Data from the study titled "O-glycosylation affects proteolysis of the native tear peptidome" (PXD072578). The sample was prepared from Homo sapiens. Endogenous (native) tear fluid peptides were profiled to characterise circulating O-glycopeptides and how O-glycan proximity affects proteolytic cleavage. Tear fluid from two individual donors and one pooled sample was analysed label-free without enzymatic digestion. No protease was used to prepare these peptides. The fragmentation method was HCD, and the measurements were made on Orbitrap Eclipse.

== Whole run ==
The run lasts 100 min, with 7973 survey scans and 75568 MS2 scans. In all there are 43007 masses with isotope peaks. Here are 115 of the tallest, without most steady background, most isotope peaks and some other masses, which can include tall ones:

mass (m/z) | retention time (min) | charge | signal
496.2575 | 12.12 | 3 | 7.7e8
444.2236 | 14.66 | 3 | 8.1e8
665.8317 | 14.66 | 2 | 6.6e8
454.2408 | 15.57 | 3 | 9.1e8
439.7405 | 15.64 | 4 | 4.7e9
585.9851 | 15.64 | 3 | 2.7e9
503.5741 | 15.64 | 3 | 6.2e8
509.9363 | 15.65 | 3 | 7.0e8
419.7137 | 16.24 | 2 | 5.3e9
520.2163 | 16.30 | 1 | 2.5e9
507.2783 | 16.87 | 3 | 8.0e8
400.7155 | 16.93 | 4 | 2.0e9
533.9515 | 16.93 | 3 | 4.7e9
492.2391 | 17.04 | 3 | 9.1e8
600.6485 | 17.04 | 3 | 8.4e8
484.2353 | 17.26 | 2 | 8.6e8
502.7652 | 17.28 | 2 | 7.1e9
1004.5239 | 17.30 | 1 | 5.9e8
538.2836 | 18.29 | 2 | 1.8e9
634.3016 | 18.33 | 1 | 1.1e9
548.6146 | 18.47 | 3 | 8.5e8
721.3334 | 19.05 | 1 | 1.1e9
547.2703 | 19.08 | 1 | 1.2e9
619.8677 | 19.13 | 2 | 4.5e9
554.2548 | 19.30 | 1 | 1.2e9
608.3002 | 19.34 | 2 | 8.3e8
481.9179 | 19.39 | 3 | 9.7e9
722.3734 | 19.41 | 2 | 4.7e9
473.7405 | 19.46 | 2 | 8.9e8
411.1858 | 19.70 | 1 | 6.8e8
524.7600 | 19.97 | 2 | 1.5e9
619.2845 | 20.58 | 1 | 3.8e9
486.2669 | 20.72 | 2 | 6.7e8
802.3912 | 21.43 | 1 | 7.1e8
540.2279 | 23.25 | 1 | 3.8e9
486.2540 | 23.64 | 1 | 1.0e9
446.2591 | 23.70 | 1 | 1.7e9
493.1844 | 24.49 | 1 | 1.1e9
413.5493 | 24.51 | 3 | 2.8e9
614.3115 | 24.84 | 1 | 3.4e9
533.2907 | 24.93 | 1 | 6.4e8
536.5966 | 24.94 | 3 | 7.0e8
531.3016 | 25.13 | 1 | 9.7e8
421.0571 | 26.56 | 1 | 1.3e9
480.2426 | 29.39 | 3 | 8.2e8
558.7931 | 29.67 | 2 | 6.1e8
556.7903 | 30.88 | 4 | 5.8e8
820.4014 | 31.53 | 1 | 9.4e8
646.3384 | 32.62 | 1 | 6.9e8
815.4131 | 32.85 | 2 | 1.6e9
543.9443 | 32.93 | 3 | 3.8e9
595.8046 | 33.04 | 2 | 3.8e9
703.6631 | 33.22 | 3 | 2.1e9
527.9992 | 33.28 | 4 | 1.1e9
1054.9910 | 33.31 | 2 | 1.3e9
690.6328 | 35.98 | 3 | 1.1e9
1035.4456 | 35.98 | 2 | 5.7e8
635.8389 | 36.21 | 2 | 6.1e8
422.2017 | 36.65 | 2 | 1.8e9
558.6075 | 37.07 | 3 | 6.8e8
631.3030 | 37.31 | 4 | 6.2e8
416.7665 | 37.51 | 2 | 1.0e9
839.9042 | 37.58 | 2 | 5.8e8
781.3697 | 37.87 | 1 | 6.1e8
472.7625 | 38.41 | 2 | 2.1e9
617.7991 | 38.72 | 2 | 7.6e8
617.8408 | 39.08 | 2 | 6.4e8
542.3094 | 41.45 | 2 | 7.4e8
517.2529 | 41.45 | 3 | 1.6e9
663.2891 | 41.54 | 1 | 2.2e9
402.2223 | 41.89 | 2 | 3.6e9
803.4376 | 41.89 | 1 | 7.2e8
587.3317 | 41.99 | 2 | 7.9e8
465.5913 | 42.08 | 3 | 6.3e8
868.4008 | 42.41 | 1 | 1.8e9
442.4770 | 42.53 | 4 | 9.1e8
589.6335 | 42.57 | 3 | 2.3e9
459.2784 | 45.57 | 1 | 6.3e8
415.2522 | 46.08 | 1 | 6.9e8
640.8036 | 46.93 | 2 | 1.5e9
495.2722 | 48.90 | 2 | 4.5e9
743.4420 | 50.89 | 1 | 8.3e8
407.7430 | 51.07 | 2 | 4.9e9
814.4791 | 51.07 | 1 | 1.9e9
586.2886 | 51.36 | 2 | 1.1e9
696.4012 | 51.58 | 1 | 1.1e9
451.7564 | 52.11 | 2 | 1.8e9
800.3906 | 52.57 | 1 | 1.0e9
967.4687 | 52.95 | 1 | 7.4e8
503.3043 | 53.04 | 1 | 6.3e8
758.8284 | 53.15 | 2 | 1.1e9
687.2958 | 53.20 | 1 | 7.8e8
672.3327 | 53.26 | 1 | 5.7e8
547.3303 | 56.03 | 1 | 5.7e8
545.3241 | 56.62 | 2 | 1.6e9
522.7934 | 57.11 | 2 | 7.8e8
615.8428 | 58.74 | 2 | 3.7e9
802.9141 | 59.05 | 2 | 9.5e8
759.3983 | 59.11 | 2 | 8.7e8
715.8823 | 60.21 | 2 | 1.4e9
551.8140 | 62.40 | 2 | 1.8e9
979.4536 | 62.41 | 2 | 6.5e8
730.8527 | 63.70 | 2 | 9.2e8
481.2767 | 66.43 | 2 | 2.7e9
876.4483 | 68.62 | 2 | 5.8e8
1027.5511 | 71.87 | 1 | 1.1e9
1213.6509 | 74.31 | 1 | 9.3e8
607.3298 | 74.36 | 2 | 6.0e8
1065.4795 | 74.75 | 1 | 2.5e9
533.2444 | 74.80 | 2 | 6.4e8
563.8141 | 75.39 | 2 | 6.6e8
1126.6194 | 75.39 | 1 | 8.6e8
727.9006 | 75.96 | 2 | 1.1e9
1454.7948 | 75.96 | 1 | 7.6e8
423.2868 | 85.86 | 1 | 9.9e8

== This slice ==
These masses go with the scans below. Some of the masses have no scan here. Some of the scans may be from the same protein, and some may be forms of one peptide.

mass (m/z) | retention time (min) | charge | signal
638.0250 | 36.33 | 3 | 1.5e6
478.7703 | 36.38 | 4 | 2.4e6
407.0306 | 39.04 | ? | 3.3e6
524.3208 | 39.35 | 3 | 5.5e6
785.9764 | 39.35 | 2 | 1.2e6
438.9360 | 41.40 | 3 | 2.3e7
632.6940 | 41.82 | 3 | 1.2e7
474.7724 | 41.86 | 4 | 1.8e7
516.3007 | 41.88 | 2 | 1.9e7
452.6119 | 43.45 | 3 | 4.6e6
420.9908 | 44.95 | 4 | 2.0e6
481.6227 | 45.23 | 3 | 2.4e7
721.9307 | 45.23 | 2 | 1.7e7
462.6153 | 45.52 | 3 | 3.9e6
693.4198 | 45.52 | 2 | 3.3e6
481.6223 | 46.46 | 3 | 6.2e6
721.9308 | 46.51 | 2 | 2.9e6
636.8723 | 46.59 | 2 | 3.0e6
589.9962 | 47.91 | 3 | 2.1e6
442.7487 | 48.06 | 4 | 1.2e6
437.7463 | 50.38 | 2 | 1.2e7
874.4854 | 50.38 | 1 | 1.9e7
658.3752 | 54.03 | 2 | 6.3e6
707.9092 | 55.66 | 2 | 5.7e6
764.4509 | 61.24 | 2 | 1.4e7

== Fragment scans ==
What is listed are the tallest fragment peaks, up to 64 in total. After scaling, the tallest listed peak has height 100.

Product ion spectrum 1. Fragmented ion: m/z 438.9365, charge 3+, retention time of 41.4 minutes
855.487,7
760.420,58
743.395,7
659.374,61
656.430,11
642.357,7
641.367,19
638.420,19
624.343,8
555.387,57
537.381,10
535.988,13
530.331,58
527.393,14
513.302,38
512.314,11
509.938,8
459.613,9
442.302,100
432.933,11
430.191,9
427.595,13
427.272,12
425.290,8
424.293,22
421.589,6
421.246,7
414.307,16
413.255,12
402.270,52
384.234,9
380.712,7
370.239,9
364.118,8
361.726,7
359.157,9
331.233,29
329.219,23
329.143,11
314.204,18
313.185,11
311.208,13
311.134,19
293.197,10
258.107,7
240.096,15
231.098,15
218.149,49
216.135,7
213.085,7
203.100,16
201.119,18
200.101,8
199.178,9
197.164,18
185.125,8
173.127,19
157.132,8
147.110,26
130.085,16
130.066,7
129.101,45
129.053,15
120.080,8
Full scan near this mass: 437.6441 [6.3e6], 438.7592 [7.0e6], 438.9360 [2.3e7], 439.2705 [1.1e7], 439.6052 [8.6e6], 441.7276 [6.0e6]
Matched peaks: 147.11 (y1) | 218.15 (y2) | 331.23 (y3) | 402.27 (y4) | 530.33 (y5) | 659.37 (y6) | 760.42 (y7) | 380.71 (y7++) | 216.14 (b2) | 329.22 (b3) | 442.30 (b4) | 555.39 (b5) | 656.43 (b6) | 129.10 (y1-H2O) | 130.09 (y1-NH3) | 314.20 (y3-NH3) | 513.30 (y5-NH3) | 641.37 (y6-H2O) | 642.36 (y6-NH3) | 743.40 (y7-NH3) | 855.49 (y8-H2O) | 311.21 (b3-H2O) | 424.29 (b4-H2O) | 537.38 (b5-H2O) | 638.42 (b6-H2O) | 384.23 (b7-H2O++) | 414.31 (a4) | 527.39 (a5) | 432.93 (p-H2O+++) | 213.09 (TE-H2O internal) | 231.10 (TE internal) | 240.10 (EQ-H2O internal) | 258.11 (EQ internal) | 311.13 (EQA-H2O internal) | 313.19 (QAL internal) | 329.14 (EQA internal) | 359.16 (TEQ internal) | 430.19 (TEQA internal)
Sequence: KSILLTEQALAK, high
Source protein: Extracellular glycoprotein lacritin (LACRT, Q9GZZ8)

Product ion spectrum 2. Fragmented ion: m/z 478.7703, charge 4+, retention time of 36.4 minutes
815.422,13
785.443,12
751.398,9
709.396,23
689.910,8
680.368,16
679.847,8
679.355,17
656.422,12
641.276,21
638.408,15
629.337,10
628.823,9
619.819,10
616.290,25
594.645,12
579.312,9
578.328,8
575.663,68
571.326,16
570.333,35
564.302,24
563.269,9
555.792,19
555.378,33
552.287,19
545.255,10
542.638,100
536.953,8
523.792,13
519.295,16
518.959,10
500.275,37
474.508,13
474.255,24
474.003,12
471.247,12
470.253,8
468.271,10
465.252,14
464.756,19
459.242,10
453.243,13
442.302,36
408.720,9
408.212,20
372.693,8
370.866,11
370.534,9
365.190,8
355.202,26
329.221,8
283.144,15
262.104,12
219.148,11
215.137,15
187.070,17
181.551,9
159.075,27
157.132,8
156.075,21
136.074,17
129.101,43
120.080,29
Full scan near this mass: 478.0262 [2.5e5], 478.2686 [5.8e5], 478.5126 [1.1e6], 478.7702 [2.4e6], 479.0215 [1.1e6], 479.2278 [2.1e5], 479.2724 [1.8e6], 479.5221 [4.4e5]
Compared with scan 1, this peptide measures about 597.26 Da heavier. Recurring here: scan 1's b3, b4, b5 and b6. Moved by the same mass, divided by the ion's charge: that scan's y2 to 815.42 (y8 here), y7++ to 679.36 (y13++ here).
Matched peaks: 156.08 (y1) | 545.26 (y5) | 616.29 (y6) | 372.69 (y7++) | 815.42 (y8) | 408.21 (y8++) | 464.76 (y9++) | 500.28 (y10++) | 564.30 (y11++) | 628.82 (y12++) | 679.36 (y13++) | 453.24 (y13+++) | 329.22 (b3) | 442.30 (b4) | 555.38 (b5) | 656.42 (b6) | 552.29 (y6-CH4SO) | 555.79 (y11-NH3++) | 619.82 (y12-H2O++) | 474.51 (p-NH3++++)
Sequence: KSILLTEQALAKAGKGM(+15.99)H, high
Source protein: Extracellular glycoprotein lacritin (LACRT, Q9GZZ8)

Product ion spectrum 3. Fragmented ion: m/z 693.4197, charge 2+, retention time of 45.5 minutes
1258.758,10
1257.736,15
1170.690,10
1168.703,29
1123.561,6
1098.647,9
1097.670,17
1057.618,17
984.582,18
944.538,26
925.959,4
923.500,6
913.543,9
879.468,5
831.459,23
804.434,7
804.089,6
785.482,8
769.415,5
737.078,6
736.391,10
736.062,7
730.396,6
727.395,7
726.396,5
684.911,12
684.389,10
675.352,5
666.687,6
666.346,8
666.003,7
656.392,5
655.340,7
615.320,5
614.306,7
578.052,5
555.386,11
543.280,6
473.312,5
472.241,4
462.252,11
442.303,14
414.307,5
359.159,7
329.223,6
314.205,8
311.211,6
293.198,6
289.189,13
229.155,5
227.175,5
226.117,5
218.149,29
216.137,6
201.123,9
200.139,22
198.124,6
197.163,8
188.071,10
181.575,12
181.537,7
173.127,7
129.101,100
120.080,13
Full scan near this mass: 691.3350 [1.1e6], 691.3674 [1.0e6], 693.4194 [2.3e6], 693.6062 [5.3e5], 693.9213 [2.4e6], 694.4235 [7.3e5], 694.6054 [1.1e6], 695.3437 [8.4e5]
Relative to scan 1, this peptide measures about 71.04 Da heavier. The peaks in common include scan 1's b2, b3, b4 and b5. Shifted by that mass: that scan's y1 to 218.15 (y2 here), y2 to 289.19 (y3 here), y4 to 473.31 (y5 here), y6 to 730.40 (y7 here), y7 to 831.46 (y8 here).
Matched peaks: 218.15 (y2) | 289.19 (y3) | 473.31 (y5) | 730.40 (y7) | 831.46 (y8) | 944.54 (y9) | 1057.62 (y10) | 1170.69 (y11) | 1257.74 (y12) | 216.14 (b2) | 329.22 (b3) | 442.30 (b4) | 555.39 (b5) | 785.48 (b7) | 913.54 (b8) | 984.58 (b9) | 1097.67 (b10) | 1168.70 (b11) | 200.14 (y2-H2O) | 201.12 (y2-NH3) | 198.12 (b2-H2O) | 311.21 (b3-H2O) | 414.31 (a4) | 684.91 (p-NH3++) | 227.18 (IL internal) | 359.16 (TEQ internal) | 472.24 (LTEQ internal)
Sequence: KSILLTEQALAKA, high
Source protein: Extracellular glycoprotein lacritin (LACRT, Q9GZZ8)

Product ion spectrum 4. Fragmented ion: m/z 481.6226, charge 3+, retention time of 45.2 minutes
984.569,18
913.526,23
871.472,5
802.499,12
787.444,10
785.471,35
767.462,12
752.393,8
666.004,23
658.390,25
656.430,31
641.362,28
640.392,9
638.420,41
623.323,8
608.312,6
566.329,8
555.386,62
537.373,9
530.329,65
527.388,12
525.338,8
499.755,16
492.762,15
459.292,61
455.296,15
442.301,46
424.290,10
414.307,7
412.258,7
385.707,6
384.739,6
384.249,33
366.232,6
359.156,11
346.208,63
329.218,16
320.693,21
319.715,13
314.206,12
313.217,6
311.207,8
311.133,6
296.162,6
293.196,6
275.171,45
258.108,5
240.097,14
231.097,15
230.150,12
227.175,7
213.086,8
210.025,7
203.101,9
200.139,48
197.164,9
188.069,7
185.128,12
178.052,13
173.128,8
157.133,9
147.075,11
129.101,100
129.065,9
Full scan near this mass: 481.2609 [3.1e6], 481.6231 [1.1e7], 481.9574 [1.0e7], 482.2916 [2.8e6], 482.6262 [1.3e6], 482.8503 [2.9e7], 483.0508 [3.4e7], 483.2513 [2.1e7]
Compared with scan 3, this peptide measures about 57.02 Da heavier. Shared peaks include that scan's b3, b4, b5, b7, b8 and b9. Shifted by that mass: that scan's y2 to 275.17 (y3 here), y3 to 346.21 (y4 here), y5 to 530.33 (y6 here).
Matched peaks: 147.08 (y2) | 275.17 (y3) | 346.21 (y4) | 459.29 (y5) | 230.15 (y5++) | 530.33 (y6) | 658.39 (y7) | 329.22 (b3) | 442.30 (b4) | 555.39 (b5) | 656.43 (b6) | 785.47 (b7) | 913.53 (b8) | 984.57 (b9) | 129.07 (y2-H2O) | 641.36 (y7-NH3) | 385.71 (y8-NH3++) | 311.21 (b3-H2O) | 424.29 (b4-H2O) | 537.37 (b5-H2O) | 638.42 (b6-H2O) | 319.72 (b6-H2O++) | 767.46 (b7-H2O) | 414.31 (a4) | 527.39 (a5) | 157.13 (AL-CO internal) | 185.13 (AL internal) | 200.14 (AK internal) | 203.10 (TE-CO internal) | 213.09 (TE-H2O internal) | 227.18 (IL internal) | 231.10 (TE internal) | 240.10 (EQ-H2O internal) | 258.11 (EQ internal) | 314.21 (SIL internal) | 359.16 (TEQ internal)
Sequence: KSILLTEQALAKAG, high
Source protein: Extracellular glycoprotein lacritin (LACRT, Q9GZZ8)

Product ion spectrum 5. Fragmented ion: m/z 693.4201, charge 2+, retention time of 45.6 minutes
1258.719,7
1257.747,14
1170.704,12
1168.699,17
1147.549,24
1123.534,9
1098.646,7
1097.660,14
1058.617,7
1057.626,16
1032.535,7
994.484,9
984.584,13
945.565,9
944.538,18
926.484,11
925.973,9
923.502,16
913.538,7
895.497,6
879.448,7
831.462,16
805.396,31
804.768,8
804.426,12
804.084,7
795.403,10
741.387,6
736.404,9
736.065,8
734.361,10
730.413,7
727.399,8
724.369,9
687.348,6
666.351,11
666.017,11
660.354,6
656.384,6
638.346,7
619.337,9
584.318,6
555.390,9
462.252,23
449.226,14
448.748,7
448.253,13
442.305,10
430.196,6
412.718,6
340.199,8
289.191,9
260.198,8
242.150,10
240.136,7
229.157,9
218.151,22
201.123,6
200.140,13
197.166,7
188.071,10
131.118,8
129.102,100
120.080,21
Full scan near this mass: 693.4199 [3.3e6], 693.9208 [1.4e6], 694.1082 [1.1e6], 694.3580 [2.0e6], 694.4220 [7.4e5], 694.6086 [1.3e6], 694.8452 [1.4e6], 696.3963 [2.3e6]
The same precursor as scan 3 and at about the same time. The peaks in common include scan 3's y2, y3, y7, y8, y9, y10, y11 and y12.
Matched peaks: 218.15 (y2) | 289.19 (y3) | 730.41 (y7) | 831.46 (y8) | 944.54 (y9) | 1057.63 (y10) | 1170.70 (y11) | 1257.75 (y12) | 442.31 (b4) | 555.39 (b5) | 913.54 (b8) | 984.58 (b9) | 1097.66 (b10) | 1168.70 (b11) | 200.14 (y2-H2O) | 201.12 (y2-NH3) | 430.20 (TEQA internal)
Sequence: KSILLTEQALAKA, high
Source protein: Extracellular glycoprotein lacritin (LACRT, Q9GZZ8)

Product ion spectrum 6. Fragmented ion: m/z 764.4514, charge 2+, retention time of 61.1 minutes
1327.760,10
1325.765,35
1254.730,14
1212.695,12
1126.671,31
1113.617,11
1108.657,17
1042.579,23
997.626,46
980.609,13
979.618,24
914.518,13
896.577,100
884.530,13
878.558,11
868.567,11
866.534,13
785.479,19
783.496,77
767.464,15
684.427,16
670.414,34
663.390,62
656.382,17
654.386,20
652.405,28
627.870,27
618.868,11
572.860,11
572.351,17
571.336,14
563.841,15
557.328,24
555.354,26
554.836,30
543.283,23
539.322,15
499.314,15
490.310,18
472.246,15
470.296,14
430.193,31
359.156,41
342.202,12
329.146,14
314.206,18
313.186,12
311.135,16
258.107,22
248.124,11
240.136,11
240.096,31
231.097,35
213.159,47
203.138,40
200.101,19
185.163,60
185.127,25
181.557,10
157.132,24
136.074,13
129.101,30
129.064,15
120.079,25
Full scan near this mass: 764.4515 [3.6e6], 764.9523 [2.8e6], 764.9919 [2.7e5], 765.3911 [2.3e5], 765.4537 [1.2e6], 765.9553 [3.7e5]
Matched peaks: 203.14 (y2) | 213.16 (b2) | 342.20 (b3) | 470.30 (b4) | 557.33 (b5) | 670.41 (b6) | 783.50 (b7) | 896.58 (b8) | 997.63 (b9) | 499.31 (b9++) | 1126.67 (b10) | 563.84 (b10++) | 1254.73 (b11) | 627.87 (b11++) | 1325.77 (b12) | 663.39 (b12++) | 185.13 (y2-H2O) | 539.32 (b5-H2O) | 652.41 (b6-H2O) | 878.56 (b8-H2O) | 979.62 (b9-H2O) | 980.61 (b9-NH3) | 490.31 (b9-H2O++) | 1108.66 (b10-H2O) | 554.84 (b10-H2O++) | 618.87 (b11-H2O++) | 654.39 (b12-H2O++) | 185.16 (a2) | 314.21 (a3) | 200.10 (QA internal) | 231.10 (TE internal) | 240.10 (EQ-H2O internal) | 258.11 (EQ internal) | 311.14 (EQA-H2O internal) | 313.19 (QAL internal) | 329.15 (EQA internal) | 359.16 (TEQ internal) | 430.19 (TEQA internal)
Sequence: IVEKSILLTEQALA, high
Source protein: Extracellular glycoprotein lacritin (LACRT, Q9GZZ8)

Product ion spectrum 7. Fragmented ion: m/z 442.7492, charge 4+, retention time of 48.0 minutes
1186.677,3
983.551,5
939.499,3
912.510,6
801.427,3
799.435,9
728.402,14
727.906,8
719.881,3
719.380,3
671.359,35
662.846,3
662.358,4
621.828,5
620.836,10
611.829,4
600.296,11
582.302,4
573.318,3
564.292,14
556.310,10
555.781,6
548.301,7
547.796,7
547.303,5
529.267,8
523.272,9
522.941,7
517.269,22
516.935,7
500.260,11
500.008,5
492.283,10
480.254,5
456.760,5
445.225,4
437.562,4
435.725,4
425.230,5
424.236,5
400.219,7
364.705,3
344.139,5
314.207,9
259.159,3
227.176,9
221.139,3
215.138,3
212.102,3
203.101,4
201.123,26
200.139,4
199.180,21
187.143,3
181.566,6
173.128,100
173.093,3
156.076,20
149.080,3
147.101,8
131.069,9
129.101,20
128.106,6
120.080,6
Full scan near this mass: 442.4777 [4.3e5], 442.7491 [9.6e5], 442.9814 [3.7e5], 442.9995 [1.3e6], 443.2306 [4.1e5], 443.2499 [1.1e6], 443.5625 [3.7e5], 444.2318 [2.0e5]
Matched peaks: 156.08 (y1) | 344.14 (y3) | 529.27 (y5) | 600.30 (y6) | 728.40 (y7) | 364.71 (y7++) | 799.44 (y8) | 400.22 (y8++) | 912.51 (y9) | 456.76 (y9++) | 983.55 (y10) | 492.28 (y10++) | 556.31 (y11++) | 620.84 (y12++) | 671.36 (y13++) | 727.91 (y14++) | 201.12 (b2) | 314.21 (b3) | 547.80 (y11-NH3++) | 611.83 (y12-H2O++) | 662.36 (y13-H2O++) | 662.85 (y13-NH3++) | 719.38 (y14-NH3++) | 173.13 (a2) | 187.14 (LT-CO internal) | 199.18 (IL-CO internal) | 200.14 (AK internal) | 215.14 (LT internal) | 227.18 (IL internal) | 548.30 (y11-NH3++ iso1) | 719.88 (y14-NH3++ iso1)
Sequence: SILLTEQALAKAGKGMH, high
Source protein: Extracellular glycoprotein lacritin (LACRT, Q9GZZ8)

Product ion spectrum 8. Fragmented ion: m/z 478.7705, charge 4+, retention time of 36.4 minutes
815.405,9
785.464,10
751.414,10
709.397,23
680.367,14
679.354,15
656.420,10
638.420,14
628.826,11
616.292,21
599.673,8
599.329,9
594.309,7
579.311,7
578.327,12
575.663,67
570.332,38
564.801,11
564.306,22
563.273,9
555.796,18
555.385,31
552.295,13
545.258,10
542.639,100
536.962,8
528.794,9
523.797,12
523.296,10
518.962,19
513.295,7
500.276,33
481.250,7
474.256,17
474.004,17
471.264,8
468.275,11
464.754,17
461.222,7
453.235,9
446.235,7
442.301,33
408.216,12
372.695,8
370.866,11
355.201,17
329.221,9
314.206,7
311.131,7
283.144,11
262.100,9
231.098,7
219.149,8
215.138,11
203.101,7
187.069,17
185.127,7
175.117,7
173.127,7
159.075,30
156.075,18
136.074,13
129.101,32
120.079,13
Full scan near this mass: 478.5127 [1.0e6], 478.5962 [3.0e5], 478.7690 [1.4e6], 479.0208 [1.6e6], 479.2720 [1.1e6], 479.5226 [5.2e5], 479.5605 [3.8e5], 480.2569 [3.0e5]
The same precursor as scan 2 and at about the same time. Recurring here: scan 2's y8, y8++, y9++, y10++, y11++, y12++, y13++ and y13+++.
Matched peaks: 156.08 (y1) | 545.26 (y5) | 616.29 (y6) | 372.70 (y7++) | 815.41 (y8) | 408.22 (y8++) | 464.75 (y9++) | 500.28 (y10++) | 564.31 (y11++) | 628.83 (y12++) | 679.35 (y13++) | 453.24 (y13+++) | 329.22 (b3) | 442.30 (b4) | 555.39 (b5) | 785.46 (b7) | 481.25 (y5-CH4SO) | 468.28 (y10-CH4SO++) | 555.80 (y11-NH3++) | 638.42 (b6-H2O) | 314.21 (SIL internal)
Sequence: KSILLTEQALAKAGKGM(+15.99)H, high
Source protein: Extracellular glycoprotein lacritin (LACRT, Q9GZZ8)

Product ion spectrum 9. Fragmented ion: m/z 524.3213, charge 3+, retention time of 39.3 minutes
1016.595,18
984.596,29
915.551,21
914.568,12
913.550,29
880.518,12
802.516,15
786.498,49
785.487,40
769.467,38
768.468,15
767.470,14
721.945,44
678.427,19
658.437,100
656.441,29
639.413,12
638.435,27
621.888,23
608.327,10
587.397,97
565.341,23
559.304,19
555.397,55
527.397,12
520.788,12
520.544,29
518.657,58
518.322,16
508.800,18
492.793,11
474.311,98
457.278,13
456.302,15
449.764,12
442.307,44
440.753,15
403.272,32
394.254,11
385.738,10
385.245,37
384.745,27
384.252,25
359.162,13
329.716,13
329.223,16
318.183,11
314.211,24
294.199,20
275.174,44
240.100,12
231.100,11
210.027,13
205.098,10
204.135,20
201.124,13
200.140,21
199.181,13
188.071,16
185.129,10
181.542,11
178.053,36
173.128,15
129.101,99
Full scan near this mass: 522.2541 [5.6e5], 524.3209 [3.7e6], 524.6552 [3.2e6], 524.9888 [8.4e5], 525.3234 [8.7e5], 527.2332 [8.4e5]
Relative to scan 4, the neutral mass is about 128.10 Da heavier. Recurring here: scan 4's b3, b4, b5, b6 and b7. Moved by the same mass, divided by the ion's charge: scan 4's y2 to 275.17 (y3 here), y3 to 403.27 (y4 here), y4 to 474.31 (y5 here), y5 to 587.40 (y6 here), y5++ to 294.20 (y6++ here).
Matched peaks: 204.14 (y2) | 275.17 (y3) | 403.27 (y4) | 474.31 (y5) | 587.40 (y6) | 294.20 (y6++) | 658.44 (y7) | 329.72 (y7++) | 786.50 (y8) | 915.55 (y9) | 1016.60 (y10) | 508.80 (y10++) | 565.34 (y11++) | 621.89 (y12++) | 678.43 (y13++) | 721.95 (y14++) | 329.22 (b3) | 442.31 (b4) | 555.40 (b5) | 656.44 (b6) | 785.49 (b7) | 913.55 (b8) | 457.28 (b8++) | 984.60 (b9) | 492.79 (b9++) | 769.47 (y8-NH3) | 385.25 (y8-NH3++) | 449.76 (y9-NH3++) | 638.44 (b6-H2O) | 639.41 (b6-NH3) | 767.47 (b7-H2O) | 768.47 (b7-NH3) | 527.40 (a5) | 518.32 (p-H2O+++) | 518.66 (p-NH3+++) | 201.12 (SI internal) | 231.10 (TE internal) | 314.21 (SIL internal) | 359.16 (TEQ internal)
Sequence: KSILLTEQALAKAGK, high
Source protein: Extracellular glycoprotein lacritin (LACRT, Q9GZZ8)

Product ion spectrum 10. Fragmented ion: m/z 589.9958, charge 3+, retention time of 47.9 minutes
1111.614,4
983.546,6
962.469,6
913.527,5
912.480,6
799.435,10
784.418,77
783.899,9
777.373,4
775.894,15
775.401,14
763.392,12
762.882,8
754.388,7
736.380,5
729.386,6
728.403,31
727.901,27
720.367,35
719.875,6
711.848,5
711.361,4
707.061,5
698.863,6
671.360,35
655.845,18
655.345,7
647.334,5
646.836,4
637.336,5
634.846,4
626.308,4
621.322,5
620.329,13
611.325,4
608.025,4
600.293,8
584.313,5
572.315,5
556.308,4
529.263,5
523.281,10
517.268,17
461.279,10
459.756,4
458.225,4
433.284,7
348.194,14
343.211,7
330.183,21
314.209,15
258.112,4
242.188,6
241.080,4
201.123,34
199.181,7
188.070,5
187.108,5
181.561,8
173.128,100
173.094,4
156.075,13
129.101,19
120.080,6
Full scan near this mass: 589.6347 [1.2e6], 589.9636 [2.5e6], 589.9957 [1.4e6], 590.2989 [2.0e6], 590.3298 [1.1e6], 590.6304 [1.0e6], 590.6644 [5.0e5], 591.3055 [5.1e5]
The same neutral mass as scan 7, at another charge and at about the same time. Shared peaks include scan 7's y1, y5, y6, y8, y10, y11++, y13++ and y14++.
Matched peaks: 156.08 (y1) | 529.26 (y5) | 600.29 (y6) | 799.44 (y8) | 983.55 (y10) | 1111.61 (y11) | 556.31 (y11++) | 671.36 (y13++) | 727.90 (y14++) | 201.12 (b2) | 314.21 (b3) | 711.36 (y7-NH3) | 173.13 (a2) | 584.31 (p-NH3+++) | 728.40 (y14++ iso1)
Sequence: SILLTEQALAKAGKGMH, high
Source protein: Extracellular glycoprotein lacritin (LACRT, Q9GZZ8)

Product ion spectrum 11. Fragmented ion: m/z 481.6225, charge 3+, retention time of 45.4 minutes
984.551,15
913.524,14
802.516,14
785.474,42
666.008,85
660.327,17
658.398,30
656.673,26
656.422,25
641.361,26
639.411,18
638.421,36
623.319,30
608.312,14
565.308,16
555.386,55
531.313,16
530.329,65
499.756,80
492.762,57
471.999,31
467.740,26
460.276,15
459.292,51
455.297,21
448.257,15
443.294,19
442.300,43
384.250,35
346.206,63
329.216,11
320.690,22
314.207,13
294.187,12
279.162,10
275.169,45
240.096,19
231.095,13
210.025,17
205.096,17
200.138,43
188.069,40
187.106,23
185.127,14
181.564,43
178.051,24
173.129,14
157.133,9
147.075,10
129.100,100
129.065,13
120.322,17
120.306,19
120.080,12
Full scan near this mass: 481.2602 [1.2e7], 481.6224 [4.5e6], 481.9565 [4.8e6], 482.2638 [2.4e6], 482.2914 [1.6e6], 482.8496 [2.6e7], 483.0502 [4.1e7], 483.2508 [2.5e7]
Same precursor as scan 4 and at about the same time. Shared peaks include that scan's b7, b8, y2, y3, y4, y5, y6 and y7.
Matched peaks: 147.08 (y2) | 275.17 (y3) | 346.21 (y4) | 459.29 (y5) | 530.33 (y6) | 658.40 (y7) | 329.22 (b3) | 442.30 (b4) | 555.39 (b5) | 656.42 (b6) | 785.47 (b7) | 913.52 (b8) | 129.07 (y2-H2O) | 641.36 (y7-NH3) | 984.55 (y10-NH3) | 492.76 (y10-NH3++) | 638.42 (b6-H2O) | 639.41 (b6-NH3) | 448.26 (b8-H2O++) | 314.21 (SIL internal)
Sequence: KSILLTEQALAKAG, high
Source protein: Extracellular glycoprotein lacritin (LACRT, Q9GZZ8)

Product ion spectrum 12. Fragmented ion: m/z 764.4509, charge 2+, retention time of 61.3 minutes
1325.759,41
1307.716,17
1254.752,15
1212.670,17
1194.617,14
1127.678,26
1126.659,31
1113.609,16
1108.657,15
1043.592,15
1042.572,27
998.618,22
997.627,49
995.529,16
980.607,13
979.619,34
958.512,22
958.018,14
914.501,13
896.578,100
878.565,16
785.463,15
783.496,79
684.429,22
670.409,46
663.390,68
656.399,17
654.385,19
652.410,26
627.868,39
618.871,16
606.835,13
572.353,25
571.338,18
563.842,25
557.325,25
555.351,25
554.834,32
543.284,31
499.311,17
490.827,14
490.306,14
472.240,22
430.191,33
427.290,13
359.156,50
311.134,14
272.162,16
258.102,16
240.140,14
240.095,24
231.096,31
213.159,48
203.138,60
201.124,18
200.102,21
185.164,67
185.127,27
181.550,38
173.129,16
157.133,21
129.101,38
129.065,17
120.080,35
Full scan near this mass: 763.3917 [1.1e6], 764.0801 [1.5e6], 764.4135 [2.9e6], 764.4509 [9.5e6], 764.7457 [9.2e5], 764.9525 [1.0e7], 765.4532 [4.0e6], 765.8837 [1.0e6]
The same precursor as scan 6 and at about the same time. Recurring here: scan 6's b9, b9++, b10, b10++, b11++, b12, b12++ and y2.
Matched peaks: 203.14 (y2) | 213.16 (b2) | 557.33 (b5) | 670.41 (b6) | 783.50 (b7) | 896.58 (b8) | 997.63 (b9) | 499.31 (b9++) | 1126.66 (b10) | 563.84 (b10++) | 627.87 (b11++) | 1325.76 (b12) | 663.39 (b12++) | 185.13 (y2-H2O) | 652.41 (b6-H2O) | 878.57 (b8-H2O) | 979.62 (b9-H2O) | 980.61 (b9-NH3) | 490.31 (b9-H2O++) | 1108.66 (b10-H2O) | 554.83 (b10-H2O++) | 618.87 (b11-H2O++) | 654.39 (b12-H2O++) | 185.16 (a2) | 173.13 (SI-CO internal) | 200.10 (QA internal) | 201.12 (SI internal) | 231.10 (TE internal) | 359.16 (TEQ internal) | 427.29 (SILL internal) | 430.19 (TEQA internal) | 472.24 (LTEQ internal)
Sequence: IVEKSILLTEQALA, high
Source protein: Extracellular glycoprotein lacritin (LACRT, Q9GZZ8)

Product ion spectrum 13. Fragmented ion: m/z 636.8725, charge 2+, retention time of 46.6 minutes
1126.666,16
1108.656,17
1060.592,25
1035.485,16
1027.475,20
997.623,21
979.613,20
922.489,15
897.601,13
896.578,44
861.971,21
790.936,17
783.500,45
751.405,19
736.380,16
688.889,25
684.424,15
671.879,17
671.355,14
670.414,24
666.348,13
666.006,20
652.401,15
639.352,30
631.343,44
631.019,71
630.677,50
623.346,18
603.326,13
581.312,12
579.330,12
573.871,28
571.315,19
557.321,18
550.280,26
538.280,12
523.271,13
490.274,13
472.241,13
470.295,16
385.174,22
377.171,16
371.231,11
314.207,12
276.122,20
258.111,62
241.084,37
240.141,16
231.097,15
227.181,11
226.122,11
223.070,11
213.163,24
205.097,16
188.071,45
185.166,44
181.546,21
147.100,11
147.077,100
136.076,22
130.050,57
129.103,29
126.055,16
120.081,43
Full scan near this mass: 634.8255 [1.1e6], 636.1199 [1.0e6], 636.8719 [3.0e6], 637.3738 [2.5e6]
Against scan 12, the neutral mass is about 255.16 Da lighter. Shared peaks include scan 12's b2, b5, b6, b7, b8, b9 and b10.
Matched peaks: 147.08 (y1) | 276.12 (y2) | 377.17 (y3) | 603.33 (y5) | 1060.59 (y9) | 213.16 (b2) | 470.30 (b4) | 557.32 (b5) | 670.41 (b6) | 783.50 (b7) | 896.58 (b8) | 997.62 (b9) | 1126.67 (b10) | 130.05 (y1-NH3) | 258.11 (y2-H2O) | 472.24 (y4-H2O) | 571.32 (y10-H2O++) | 652.40 (b6-H2O) | 979.61 (b9-H2O) | 1108.66 (b10-H2O) | 185.17 (a2) | 314.21 (a3) | 231.10 (TE internal)
Sequence: IVEKSILLTEQ, high
Source protein: Extracellular glycoprotein lacritin (LACRT, Q9GZZ8)

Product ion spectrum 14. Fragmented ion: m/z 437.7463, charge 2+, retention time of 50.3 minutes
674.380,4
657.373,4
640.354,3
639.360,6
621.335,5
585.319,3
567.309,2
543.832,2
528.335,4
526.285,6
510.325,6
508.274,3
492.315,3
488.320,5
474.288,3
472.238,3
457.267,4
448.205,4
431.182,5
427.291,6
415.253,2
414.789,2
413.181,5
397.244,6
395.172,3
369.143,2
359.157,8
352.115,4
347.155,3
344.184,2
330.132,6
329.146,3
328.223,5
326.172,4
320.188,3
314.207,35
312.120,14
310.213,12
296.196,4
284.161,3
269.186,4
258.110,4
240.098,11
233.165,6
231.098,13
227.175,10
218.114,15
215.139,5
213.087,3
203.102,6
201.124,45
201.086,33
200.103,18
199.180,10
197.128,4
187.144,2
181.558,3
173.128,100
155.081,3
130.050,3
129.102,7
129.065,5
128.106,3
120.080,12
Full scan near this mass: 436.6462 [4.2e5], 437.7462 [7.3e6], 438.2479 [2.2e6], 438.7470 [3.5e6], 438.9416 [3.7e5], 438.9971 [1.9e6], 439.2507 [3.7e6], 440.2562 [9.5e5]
Matched peaks: 218.11 (y2) | 347.16 (y3) | 448.21 (y4) | 674.38 (y6) | 201.12 (b2) | 314.21 (b3) | 427.29 (b4) | 528.34 (b5) | 657.37 (b6) | 200.10 (y2-H2O) | 201.09 (y2-NH3) | 329.15 (y3-H2O) | 330.13 (y3-NH3) | 431.18 (y4-NH3) | 296.20 (b3-H2O) | 510.33 (b5-H2O) | 639.36 (b6-H2O) | 173.13 (a2) | 187.14 (LT-CO internal) | 197.13 (LT-H2O internal) | 199.18 (IL-CO internal) | 203.10 (TE-CO internal) | 213.09 (TE-H2O internal) | 215.14 (LT internal) | 227.18 (IL internal) | 231.10 (TE internal) | 240.10 (EQ-H2O internal) | 258.11 (EQ internal) | 310.21 (LLT-H2O internal) | 326.17 (LTE-H2O internal) | 328.22 (LLT internal) | 344.18 (LTE internal) | 359.16 (TEQ internal) | 457.27 (LLTE internal) | 472.24 (LTEQ internal)
Sequence: SILLTEQA, fairly high
Source protein: Extracellular glycoprotein lacritin (LACRT, Q9GZZ8)

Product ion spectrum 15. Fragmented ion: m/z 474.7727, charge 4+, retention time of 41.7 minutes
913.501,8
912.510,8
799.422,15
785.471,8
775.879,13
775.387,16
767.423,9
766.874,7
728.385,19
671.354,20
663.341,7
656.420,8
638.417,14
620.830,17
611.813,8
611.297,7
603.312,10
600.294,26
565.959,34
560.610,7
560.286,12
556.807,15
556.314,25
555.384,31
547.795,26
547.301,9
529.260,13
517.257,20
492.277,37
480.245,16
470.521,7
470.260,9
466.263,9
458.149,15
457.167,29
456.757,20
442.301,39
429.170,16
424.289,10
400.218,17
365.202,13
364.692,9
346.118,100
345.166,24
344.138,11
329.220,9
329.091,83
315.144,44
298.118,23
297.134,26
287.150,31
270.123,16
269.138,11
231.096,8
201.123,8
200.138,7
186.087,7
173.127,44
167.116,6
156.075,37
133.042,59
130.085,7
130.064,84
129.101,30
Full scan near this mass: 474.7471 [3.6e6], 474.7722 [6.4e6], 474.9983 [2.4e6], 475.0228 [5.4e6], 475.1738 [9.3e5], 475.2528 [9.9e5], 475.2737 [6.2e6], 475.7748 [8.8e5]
Compared with scan 2, the neutral mass is about 15.99 Da lighter. Shared peaks include that scan's b3, b4, b5 and y1. Moved by the same mass, divided by the ion's charge: scan 2's y5 to 529.26, y6 to 600.29, y7++ to 364.69, y8 to 799.42, y8++ to 400.22.
Matched peaks: 156.08 (y1) | 344.14 (y3) | 529.26 (y5) | 600.29 (y6) | 728.39 (y7) | 364.69 (y7++) | 799.42 (y8) | 400.22 (y8++) | 912.51 (y9) | 456.76 (y9++) | 492.28 (y10++) | 556.31 (y11++) | 620.83 (y12++) | 671.35 (y13++) | 329.22 (b3) | 442.30 (b4) | 555.38 (b5) | 785.47 (b7) | 547.80 (y11-NH3++) | 611.81 (y12-H2O++) | 424.29 (b4-H2O) | 638.42 (b6-H2O) | 470.52 (p-NH3++++)
Sequence: KSILLTEQALAKAGKGMH, high
Source protein: Extracellular glycoprotein lacritin (LACRT, Q9GZZ8)

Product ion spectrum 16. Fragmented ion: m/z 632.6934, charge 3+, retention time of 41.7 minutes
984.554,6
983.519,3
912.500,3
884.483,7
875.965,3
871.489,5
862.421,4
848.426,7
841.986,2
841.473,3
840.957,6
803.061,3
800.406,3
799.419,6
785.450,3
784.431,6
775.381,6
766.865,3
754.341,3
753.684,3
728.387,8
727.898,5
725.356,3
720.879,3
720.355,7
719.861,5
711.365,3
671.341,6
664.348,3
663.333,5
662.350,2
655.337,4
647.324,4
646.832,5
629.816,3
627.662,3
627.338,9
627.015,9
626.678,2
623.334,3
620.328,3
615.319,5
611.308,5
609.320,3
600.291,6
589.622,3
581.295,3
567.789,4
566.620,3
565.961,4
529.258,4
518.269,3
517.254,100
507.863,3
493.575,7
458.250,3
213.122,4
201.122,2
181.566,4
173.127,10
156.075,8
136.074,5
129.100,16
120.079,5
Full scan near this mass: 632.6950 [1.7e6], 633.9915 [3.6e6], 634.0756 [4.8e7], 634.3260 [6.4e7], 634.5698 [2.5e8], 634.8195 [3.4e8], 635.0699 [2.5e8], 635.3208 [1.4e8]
Same neutral mass as scan 15, at another charge and at about the same time. Shared peaks include scan 15's y1, y5, y6, y7, y8, y9 and y13++.
Matched peaks: 156.08 (y1) | 529.26 (y5) | 600.29 (y6) | 728.39 (y7) | 799.42 (y8) | 912.50 (y9) | 671.34 (y13++) | 727.90 (y14++) | 784.43 (y15++) | 840.96 (y16++) | 884.48 (y17++) | 984.55 (b9) | 711.37 (y7-NH3) | 662.35 (y13-H2O++) | 875.97 (y17-NH3++) | 626.68 (p-H2O+++) | 627.02 (p-NH3+++)
Sequence: KSILLTEQALAKAGKGMH, high
Source protein: Extracellular glycoprotein lacritin (LACRT, Q9GZZ8)

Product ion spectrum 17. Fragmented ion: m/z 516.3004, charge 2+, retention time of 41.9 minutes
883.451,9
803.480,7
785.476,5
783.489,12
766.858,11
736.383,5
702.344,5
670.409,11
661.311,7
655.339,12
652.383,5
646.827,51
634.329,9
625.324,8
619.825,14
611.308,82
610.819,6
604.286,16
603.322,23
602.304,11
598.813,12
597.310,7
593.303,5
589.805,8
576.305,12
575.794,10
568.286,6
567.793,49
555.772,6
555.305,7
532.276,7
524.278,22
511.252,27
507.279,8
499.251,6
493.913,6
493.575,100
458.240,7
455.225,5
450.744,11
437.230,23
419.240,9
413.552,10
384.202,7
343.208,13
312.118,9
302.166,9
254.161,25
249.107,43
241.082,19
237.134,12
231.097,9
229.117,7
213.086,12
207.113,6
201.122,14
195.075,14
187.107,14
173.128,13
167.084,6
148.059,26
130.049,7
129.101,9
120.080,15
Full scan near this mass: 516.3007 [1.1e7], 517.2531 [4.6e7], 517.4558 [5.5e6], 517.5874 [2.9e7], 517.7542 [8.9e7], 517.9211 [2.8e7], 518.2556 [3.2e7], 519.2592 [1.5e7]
Matched peaks: 148.06 (y1) | 249.11 (y2) | 803.48 (y7) | 229.12 (b2) | 670.41 (b6) | 783.49 (b7) | 130.05 (y1-H2O) | 231.10 (y2-H2O) | 785.48 (y7-H2O) | 201.12 (a2)
Sequence: VEKSILLTE, fairly high
Source protein: Extracellular glycoprotein lacritin (LACRT, Q9GZZ8)

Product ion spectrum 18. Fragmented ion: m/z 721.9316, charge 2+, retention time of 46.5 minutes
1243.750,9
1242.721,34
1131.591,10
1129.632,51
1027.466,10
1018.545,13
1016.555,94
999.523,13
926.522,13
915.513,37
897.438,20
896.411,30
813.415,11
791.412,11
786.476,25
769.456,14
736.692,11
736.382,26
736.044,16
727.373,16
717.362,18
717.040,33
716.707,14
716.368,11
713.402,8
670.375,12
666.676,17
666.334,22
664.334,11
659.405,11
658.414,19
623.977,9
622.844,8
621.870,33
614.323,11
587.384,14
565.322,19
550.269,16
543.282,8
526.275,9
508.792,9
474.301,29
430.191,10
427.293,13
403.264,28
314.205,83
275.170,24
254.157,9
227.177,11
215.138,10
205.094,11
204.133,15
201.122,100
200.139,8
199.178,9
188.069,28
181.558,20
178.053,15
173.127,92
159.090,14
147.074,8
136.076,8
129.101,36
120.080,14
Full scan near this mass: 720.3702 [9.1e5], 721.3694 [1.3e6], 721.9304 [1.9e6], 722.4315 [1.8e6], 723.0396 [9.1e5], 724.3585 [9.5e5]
Compared with scan 9, the neutral mass is about 128.09 Da lighter. Shared peaks include that scan's y2, y3, y4, y5, y6 and y10++. Moved by the same mass: scan 9's b4 to 314.21 (b3 here), b5 to 427.29 (b4 here), y8 to 658.41 (y7 here).
Matched peaks: 204.13 (y2) | 275.17 (y3) | 403.26 (y4) | 474.30 (y5) | 587.38 (y6) | 658.41 (y7) | 786.48 (y8) | 915.51 (y9) | 1016.56 (y10) | 508.79 (y10++) | 1129.63 (y11) | 565.32 (y11++) | 1242.72 (y12) | 621.87 (y12++) | 201.12 (b2) | 314.21 (b3) | 427.29 (b4) | 129.10 (y1-H2O) | 769.46 (y8-NH3) | 999.52 (y10-NH3) | 173.13 (a2) | 713.40 (p-NH3++) | 200.14 (AK internal) | 215.14 (LT internal) | 430.19 (TEQA internal)
Sequence: SILLTEQALAKAGK, high
Source protein: Extracellular glycoprotein lacritin (LACRT, Q9GZZ8)

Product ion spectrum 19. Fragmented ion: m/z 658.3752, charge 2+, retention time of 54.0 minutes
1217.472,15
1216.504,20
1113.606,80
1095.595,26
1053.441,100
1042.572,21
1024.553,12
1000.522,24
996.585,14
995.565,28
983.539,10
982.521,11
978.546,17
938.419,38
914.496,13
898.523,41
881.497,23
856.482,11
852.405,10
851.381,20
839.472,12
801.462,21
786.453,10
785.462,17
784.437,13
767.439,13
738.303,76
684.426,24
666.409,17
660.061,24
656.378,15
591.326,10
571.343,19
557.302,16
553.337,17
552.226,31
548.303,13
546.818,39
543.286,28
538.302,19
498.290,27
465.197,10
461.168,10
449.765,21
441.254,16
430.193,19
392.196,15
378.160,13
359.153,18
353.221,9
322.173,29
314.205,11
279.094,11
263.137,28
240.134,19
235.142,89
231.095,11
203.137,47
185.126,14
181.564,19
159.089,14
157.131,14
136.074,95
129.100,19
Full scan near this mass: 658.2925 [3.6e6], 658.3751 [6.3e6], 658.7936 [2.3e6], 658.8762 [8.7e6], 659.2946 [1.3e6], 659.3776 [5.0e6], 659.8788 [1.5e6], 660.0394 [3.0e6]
Relative to scan 12, this peptide measures about 212.15 Da lighter. Shared peaks include that scan's y2. Moved by the same mass: scan 12's b7 to 571.34 (b5 here), b8 to 684.43 (b6 here), b9 to 785.46 (b7 here), b10 to 914.50 (b8 here), b12 to 1113.61 (b10 here).
Matched peaks: 203.14 (y2) | 571.34 (b5) | 684.43 (b6) | 785.46 (b7) | 914.50 (b8) | 1042.57 (b9) | 1113.61 (b10) | 557.30 (b10++) | 185.13 (y2-H2O) | 240.13 (b2-H2O) | 553.34 (b5-H2O) | 666.41 (b6-H2O) | 1024.55 (b9-H2O) | 1095.60 (b10-H2O) | 548.30 (b10-H2O++) | 314.21 (SIL internal) | 359.15 (TEQ internal)
Sequence: EKSILLTEQALA, fairly high
Source protein: Extracellular glycoprotein lacritin (LACRT, Q9GZZ8)

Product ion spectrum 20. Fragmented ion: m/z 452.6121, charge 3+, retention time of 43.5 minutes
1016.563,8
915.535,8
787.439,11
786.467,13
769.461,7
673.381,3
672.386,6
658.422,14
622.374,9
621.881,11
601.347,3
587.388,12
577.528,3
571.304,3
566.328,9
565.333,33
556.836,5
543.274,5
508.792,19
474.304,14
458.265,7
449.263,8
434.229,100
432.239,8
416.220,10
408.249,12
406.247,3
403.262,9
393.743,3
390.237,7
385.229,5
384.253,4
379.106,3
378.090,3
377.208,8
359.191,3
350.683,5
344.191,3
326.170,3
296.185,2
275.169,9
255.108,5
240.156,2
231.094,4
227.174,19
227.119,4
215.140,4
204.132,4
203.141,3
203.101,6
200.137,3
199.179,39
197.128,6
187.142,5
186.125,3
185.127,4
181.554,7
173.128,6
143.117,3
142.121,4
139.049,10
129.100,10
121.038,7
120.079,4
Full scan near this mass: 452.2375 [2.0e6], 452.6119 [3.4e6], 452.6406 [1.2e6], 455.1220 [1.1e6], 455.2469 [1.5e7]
Compared with scan 18, the neutral mass is about 87.03 Da lighter. Recurring here: that scan's y4, y5, y6, y7, y10, y10++, y11++ and y12++. Shifted by that mass: scan 18's b3 to 227.17 (b2 here).
Matched peaks: 204.13 (y2) | 275.17 (y3) | 403.26 (y4) | 474.30 (y5) | 587.39 (y6) | 658.42 (y7) | 393.74 (y8++) | 915.54 (y9) | 458.27 (y9++) | 1016.56 (y10) | 508.79 (y10++) | 565.33 (y11++) | 621.88 (y12++) | 227.17 (b2) | 769.46 (b7) | 129.10 (y1-H2O) | 385.23 (y8-NH3++) | 449.26 (y9-H2O++) | 199.18 (a2) | 185.13 (AL internal) | 187.14 (LT-CO internal) | 197.13 (LT-H2O internal) | 200.14 (AK internal) | 203.10 (TE-CO internal) | 215.14 (LT internal) | 231.09 (TE internal)
Sequence: ILLTEQALAKAGK, high
Source protein: Extracellular glycoprotein lacritin (LACRT, Q9GZZ8)

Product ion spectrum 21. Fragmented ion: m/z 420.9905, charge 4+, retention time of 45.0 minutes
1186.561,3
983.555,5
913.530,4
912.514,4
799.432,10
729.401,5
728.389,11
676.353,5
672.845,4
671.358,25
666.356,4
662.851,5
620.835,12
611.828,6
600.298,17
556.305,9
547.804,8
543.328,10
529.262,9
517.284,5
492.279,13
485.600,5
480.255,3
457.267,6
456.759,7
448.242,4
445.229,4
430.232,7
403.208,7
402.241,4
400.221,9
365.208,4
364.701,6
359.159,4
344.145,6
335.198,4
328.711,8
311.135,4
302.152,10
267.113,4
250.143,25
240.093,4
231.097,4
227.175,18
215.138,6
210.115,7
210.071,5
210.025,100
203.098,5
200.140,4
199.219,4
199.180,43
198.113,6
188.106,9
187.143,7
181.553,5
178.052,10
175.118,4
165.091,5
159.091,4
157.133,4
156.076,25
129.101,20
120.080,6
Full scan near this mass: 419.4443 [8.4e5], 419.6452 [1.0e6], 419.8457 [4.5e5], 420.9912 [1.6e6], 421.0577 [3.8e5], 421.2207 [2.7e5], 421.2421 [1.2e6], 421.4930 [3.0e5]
Compared with scan 10, the neutral mass is about 87.03 Da lighter. Recurring here: scan 10's y1, y5, y6, y8, y10, y11++ and y13++. Shifted by that mass: that scan's b3 to 227.18 (b2 here).
Matched peaks: 156.08 (y1) | 344.15 (y3) | 529.26 (y5) | 600.30 (y6) | 728.39 (y7) | 364.70 (y7++) | 799.43 (y8) | 400.22 (y8++) | 912.51 (y9) | 456.76 (y9++) | 983.56 (y10) | 492.28 (y10++) | 556.31 (y11++) | 620.84 (y12++) | 671.36 (y13++) | 485.60 (y14+++) | 227.18 (b2) | 448.24 (y9-NH3++) | 547.80 (y11-NH3++) | 611.83 (y12-H2O++) | 662.85 (y13-NH3++) | 199.18 (a2) | 200.14 (AK internal) | 359.16 (TEQ internal) | 457.27 (LLTE internal)
Sequence: ILLTEQALAKAGKGMH, high
Source protein: Extracellular glycoprotein lacritin (LACRT, Q9GZZ8)

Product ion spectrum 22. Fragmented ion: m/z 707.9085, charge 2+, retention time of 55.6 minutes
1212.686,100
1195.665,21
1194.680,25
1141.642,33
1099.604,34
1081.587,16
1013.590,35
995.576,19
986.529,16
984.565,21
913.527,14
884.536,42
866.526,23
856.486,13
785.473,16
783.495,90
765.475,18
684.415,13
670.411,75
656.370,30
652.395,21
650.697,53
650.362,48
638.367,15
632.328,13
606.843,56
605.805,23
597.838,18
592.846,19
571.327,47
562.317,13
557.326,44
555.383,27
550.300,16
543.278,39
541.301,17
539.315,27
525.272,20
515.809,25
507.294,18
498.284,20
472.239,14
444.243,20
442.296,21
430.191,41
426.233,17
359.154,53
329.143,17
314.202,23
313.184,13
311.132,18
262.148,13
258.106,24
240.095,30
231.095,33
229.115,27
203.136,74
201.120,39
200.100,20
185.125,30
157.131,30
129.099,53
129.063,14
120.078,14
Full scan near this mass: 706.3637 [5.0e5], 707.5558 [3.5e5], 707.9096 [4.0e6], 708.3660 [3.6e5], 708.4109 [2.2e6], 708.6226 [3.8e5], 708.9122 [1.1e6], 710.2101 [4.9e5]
Against scan 19, the neutral mass is about 99.07 Da heavier. Recurring here: scan 19's y2. Shifted by that mass: that scan's b5 to 670.41 (b6 here), b6 to 783.50 (b7 here), b7 to 884.54 (b8 here), b9 to 1141.64 (b10 here), b10 to 1212.69 (b11 here).
Matched peaks: 203.14 (y2) | 632.33 (y6) | 229.12 (b2) | 444.24 (b4) | 557.33 (b5) | 670.41 (b6) | 783.50 (b7) | 884.54 (b8) | 1013.59 (b9) | 507.29 (b9++) | 1141.64 (b10) | 571.33 (b10++) | 1212.69 (b11) | 606.84 (b11++) | 426.23 (b4-H2O) | 539.32 (b5-H2O) | 652.40 (b6-H2O) | 765.48 (b7-H2O) | 866.53 (b8-H2O) | 995.58 (b9-H2O) | 498.28 (b9-H2O++) | 562.32 (b10-H2O++) | 1194.68 (b11-H2O) | 1195.67 (b11-NH3) | 597.84 (b11-H2O++) | 201.12 (a2) | 231.10 (TE internal) | 240.10 (EQ-H2O internal) | 258.11 (EQ internal) | 311.13 (EQA-H2O internal) | 313.18 (QAL internal) | 329.14 (EQA internal) | 359.15 (TEQ internal) | 430.19 (TEQA internal) | 472.24 (LTEQ internal)
Sequence: VEKSILLTEQALA, high
Source protein: Extracellular glycoprotein lacritin (LACRT, Q9GZZ8)

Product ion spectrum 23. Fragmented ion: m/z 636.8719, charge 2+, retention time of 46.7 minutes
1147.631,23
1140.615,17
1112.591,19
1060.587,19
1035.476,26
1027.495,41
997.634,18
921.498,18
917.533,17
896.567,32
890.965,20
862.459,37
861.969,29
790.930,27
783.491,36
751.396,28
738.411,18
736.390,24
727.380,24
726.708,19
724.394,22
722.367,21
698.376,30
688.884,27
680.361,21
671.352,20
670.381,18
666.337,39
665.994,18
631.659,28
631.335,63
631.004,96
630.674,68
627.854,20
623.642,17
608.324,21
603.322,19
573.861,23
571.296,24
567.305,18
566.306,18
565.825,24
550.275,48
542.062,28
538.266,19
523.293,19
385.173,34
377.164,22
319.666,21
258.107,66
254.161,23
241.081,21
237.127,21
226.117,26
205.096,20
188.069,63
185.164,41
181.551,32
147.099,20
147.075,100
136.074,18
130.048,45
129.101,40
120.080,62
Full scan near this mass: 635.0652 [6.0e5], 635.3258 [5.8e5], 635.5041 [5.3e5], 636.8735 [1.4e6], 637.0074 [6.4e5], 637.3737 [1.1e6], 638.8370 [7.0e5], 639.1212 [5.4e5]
Same precursor as scan 13 and at about the same time. Shared peaks include that scan's b7, b8, b9, y1, y3, y5 and y9.
Matched peaks: 147.08 (y1) | 377.16 (y3) | 603.32 (y5) | 1060.59 (y9) | 783.49 (b7) | 896.57 (b8) | 997.63 (b9) | 130.05 (y1-NH3) | 258.11 (y2-H2O) | 185.16 (a2) | 627.85 (p-H2O++)
Sequence: IVEKSILLTEQ, high
Source protein: Extracellular glycoprotein lacritin (LACRT, Q9GZZ8)

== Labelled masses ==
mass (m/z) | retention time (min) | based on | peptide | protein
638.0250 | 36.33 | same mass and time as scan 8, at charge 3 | KSILLTEQALAKAGKGM(+15.99)H | LACRT
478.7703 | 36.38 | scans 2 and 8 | KSILLTEQALAKAGKGM(+15.99)H | LACRT
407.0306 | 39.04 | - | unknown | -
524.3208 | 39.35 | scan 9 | KSILLTEQALAKAGK | LACRT
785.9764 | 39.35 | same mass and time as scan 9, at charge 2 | KSILLTEQALAKAGK | LACRT
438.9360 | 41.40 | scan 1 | KSILLTEQALAK | LACRT
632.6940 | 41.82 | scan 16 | KSILLTEQALAKAGKGMH | LACRT
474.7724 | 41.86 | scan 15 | KSILLTEQALAKAGKGMH | LACRT
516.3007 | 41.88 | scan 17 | VEKSILLTE | LACRT
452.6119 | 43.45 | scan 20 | ILLTEQALAKAGK | LACRT
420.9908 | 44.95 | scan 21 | ILLTEQALAKAGKGMH | LACRT
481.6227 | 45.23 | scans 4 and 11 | KSILLTEQALAKAG | LACRT
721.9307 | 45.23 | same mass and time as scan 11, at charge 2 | KSILLTEQALAKAG | LACRT
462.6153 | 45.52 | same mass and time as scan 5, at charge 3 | KSILLTEQALAKA | LACRT
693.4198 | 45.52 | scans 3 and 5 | KSILLTEQALAKA | LACRT
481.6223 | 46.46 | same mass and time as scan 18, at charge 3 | SILLTEQALAKAGK | LACRT
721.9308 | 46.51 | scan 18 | SILLTEQALAKAGK | LACRT
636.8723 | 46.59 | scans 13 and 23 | IVEKSILLTEQ | LACRT
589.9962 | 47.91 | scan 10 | SILLTEQALAKAGKGMH | LACRT
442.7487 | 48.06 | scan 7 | SILLTEQALAKAGKGMH | LACRT
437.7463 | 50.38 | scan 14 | SILLTEQA | LACRT
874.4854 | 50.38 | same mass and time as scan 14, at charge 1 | SILLTEQA | LACRT
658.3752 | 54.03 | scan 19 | EKSILLTEQALA | LACRT
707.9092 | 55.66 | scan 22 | VEKSILLTEQALA | LACRT
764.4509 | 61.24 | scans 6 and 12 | IVEKSILLTEQALA | LACRT

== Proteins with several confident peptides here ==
- Scans 1, 2, 3, 4, 5, 6, 7, 8, 9, 10, 11, 12, 13, 14, 15, 16, 17, 18, 19, 20, 21, 22 and 23: 15 peptides of Extracellular glycoprotein lacritin (LACRT, Q9GZZ8). These scans cover residues 87-107 of its 138 residues.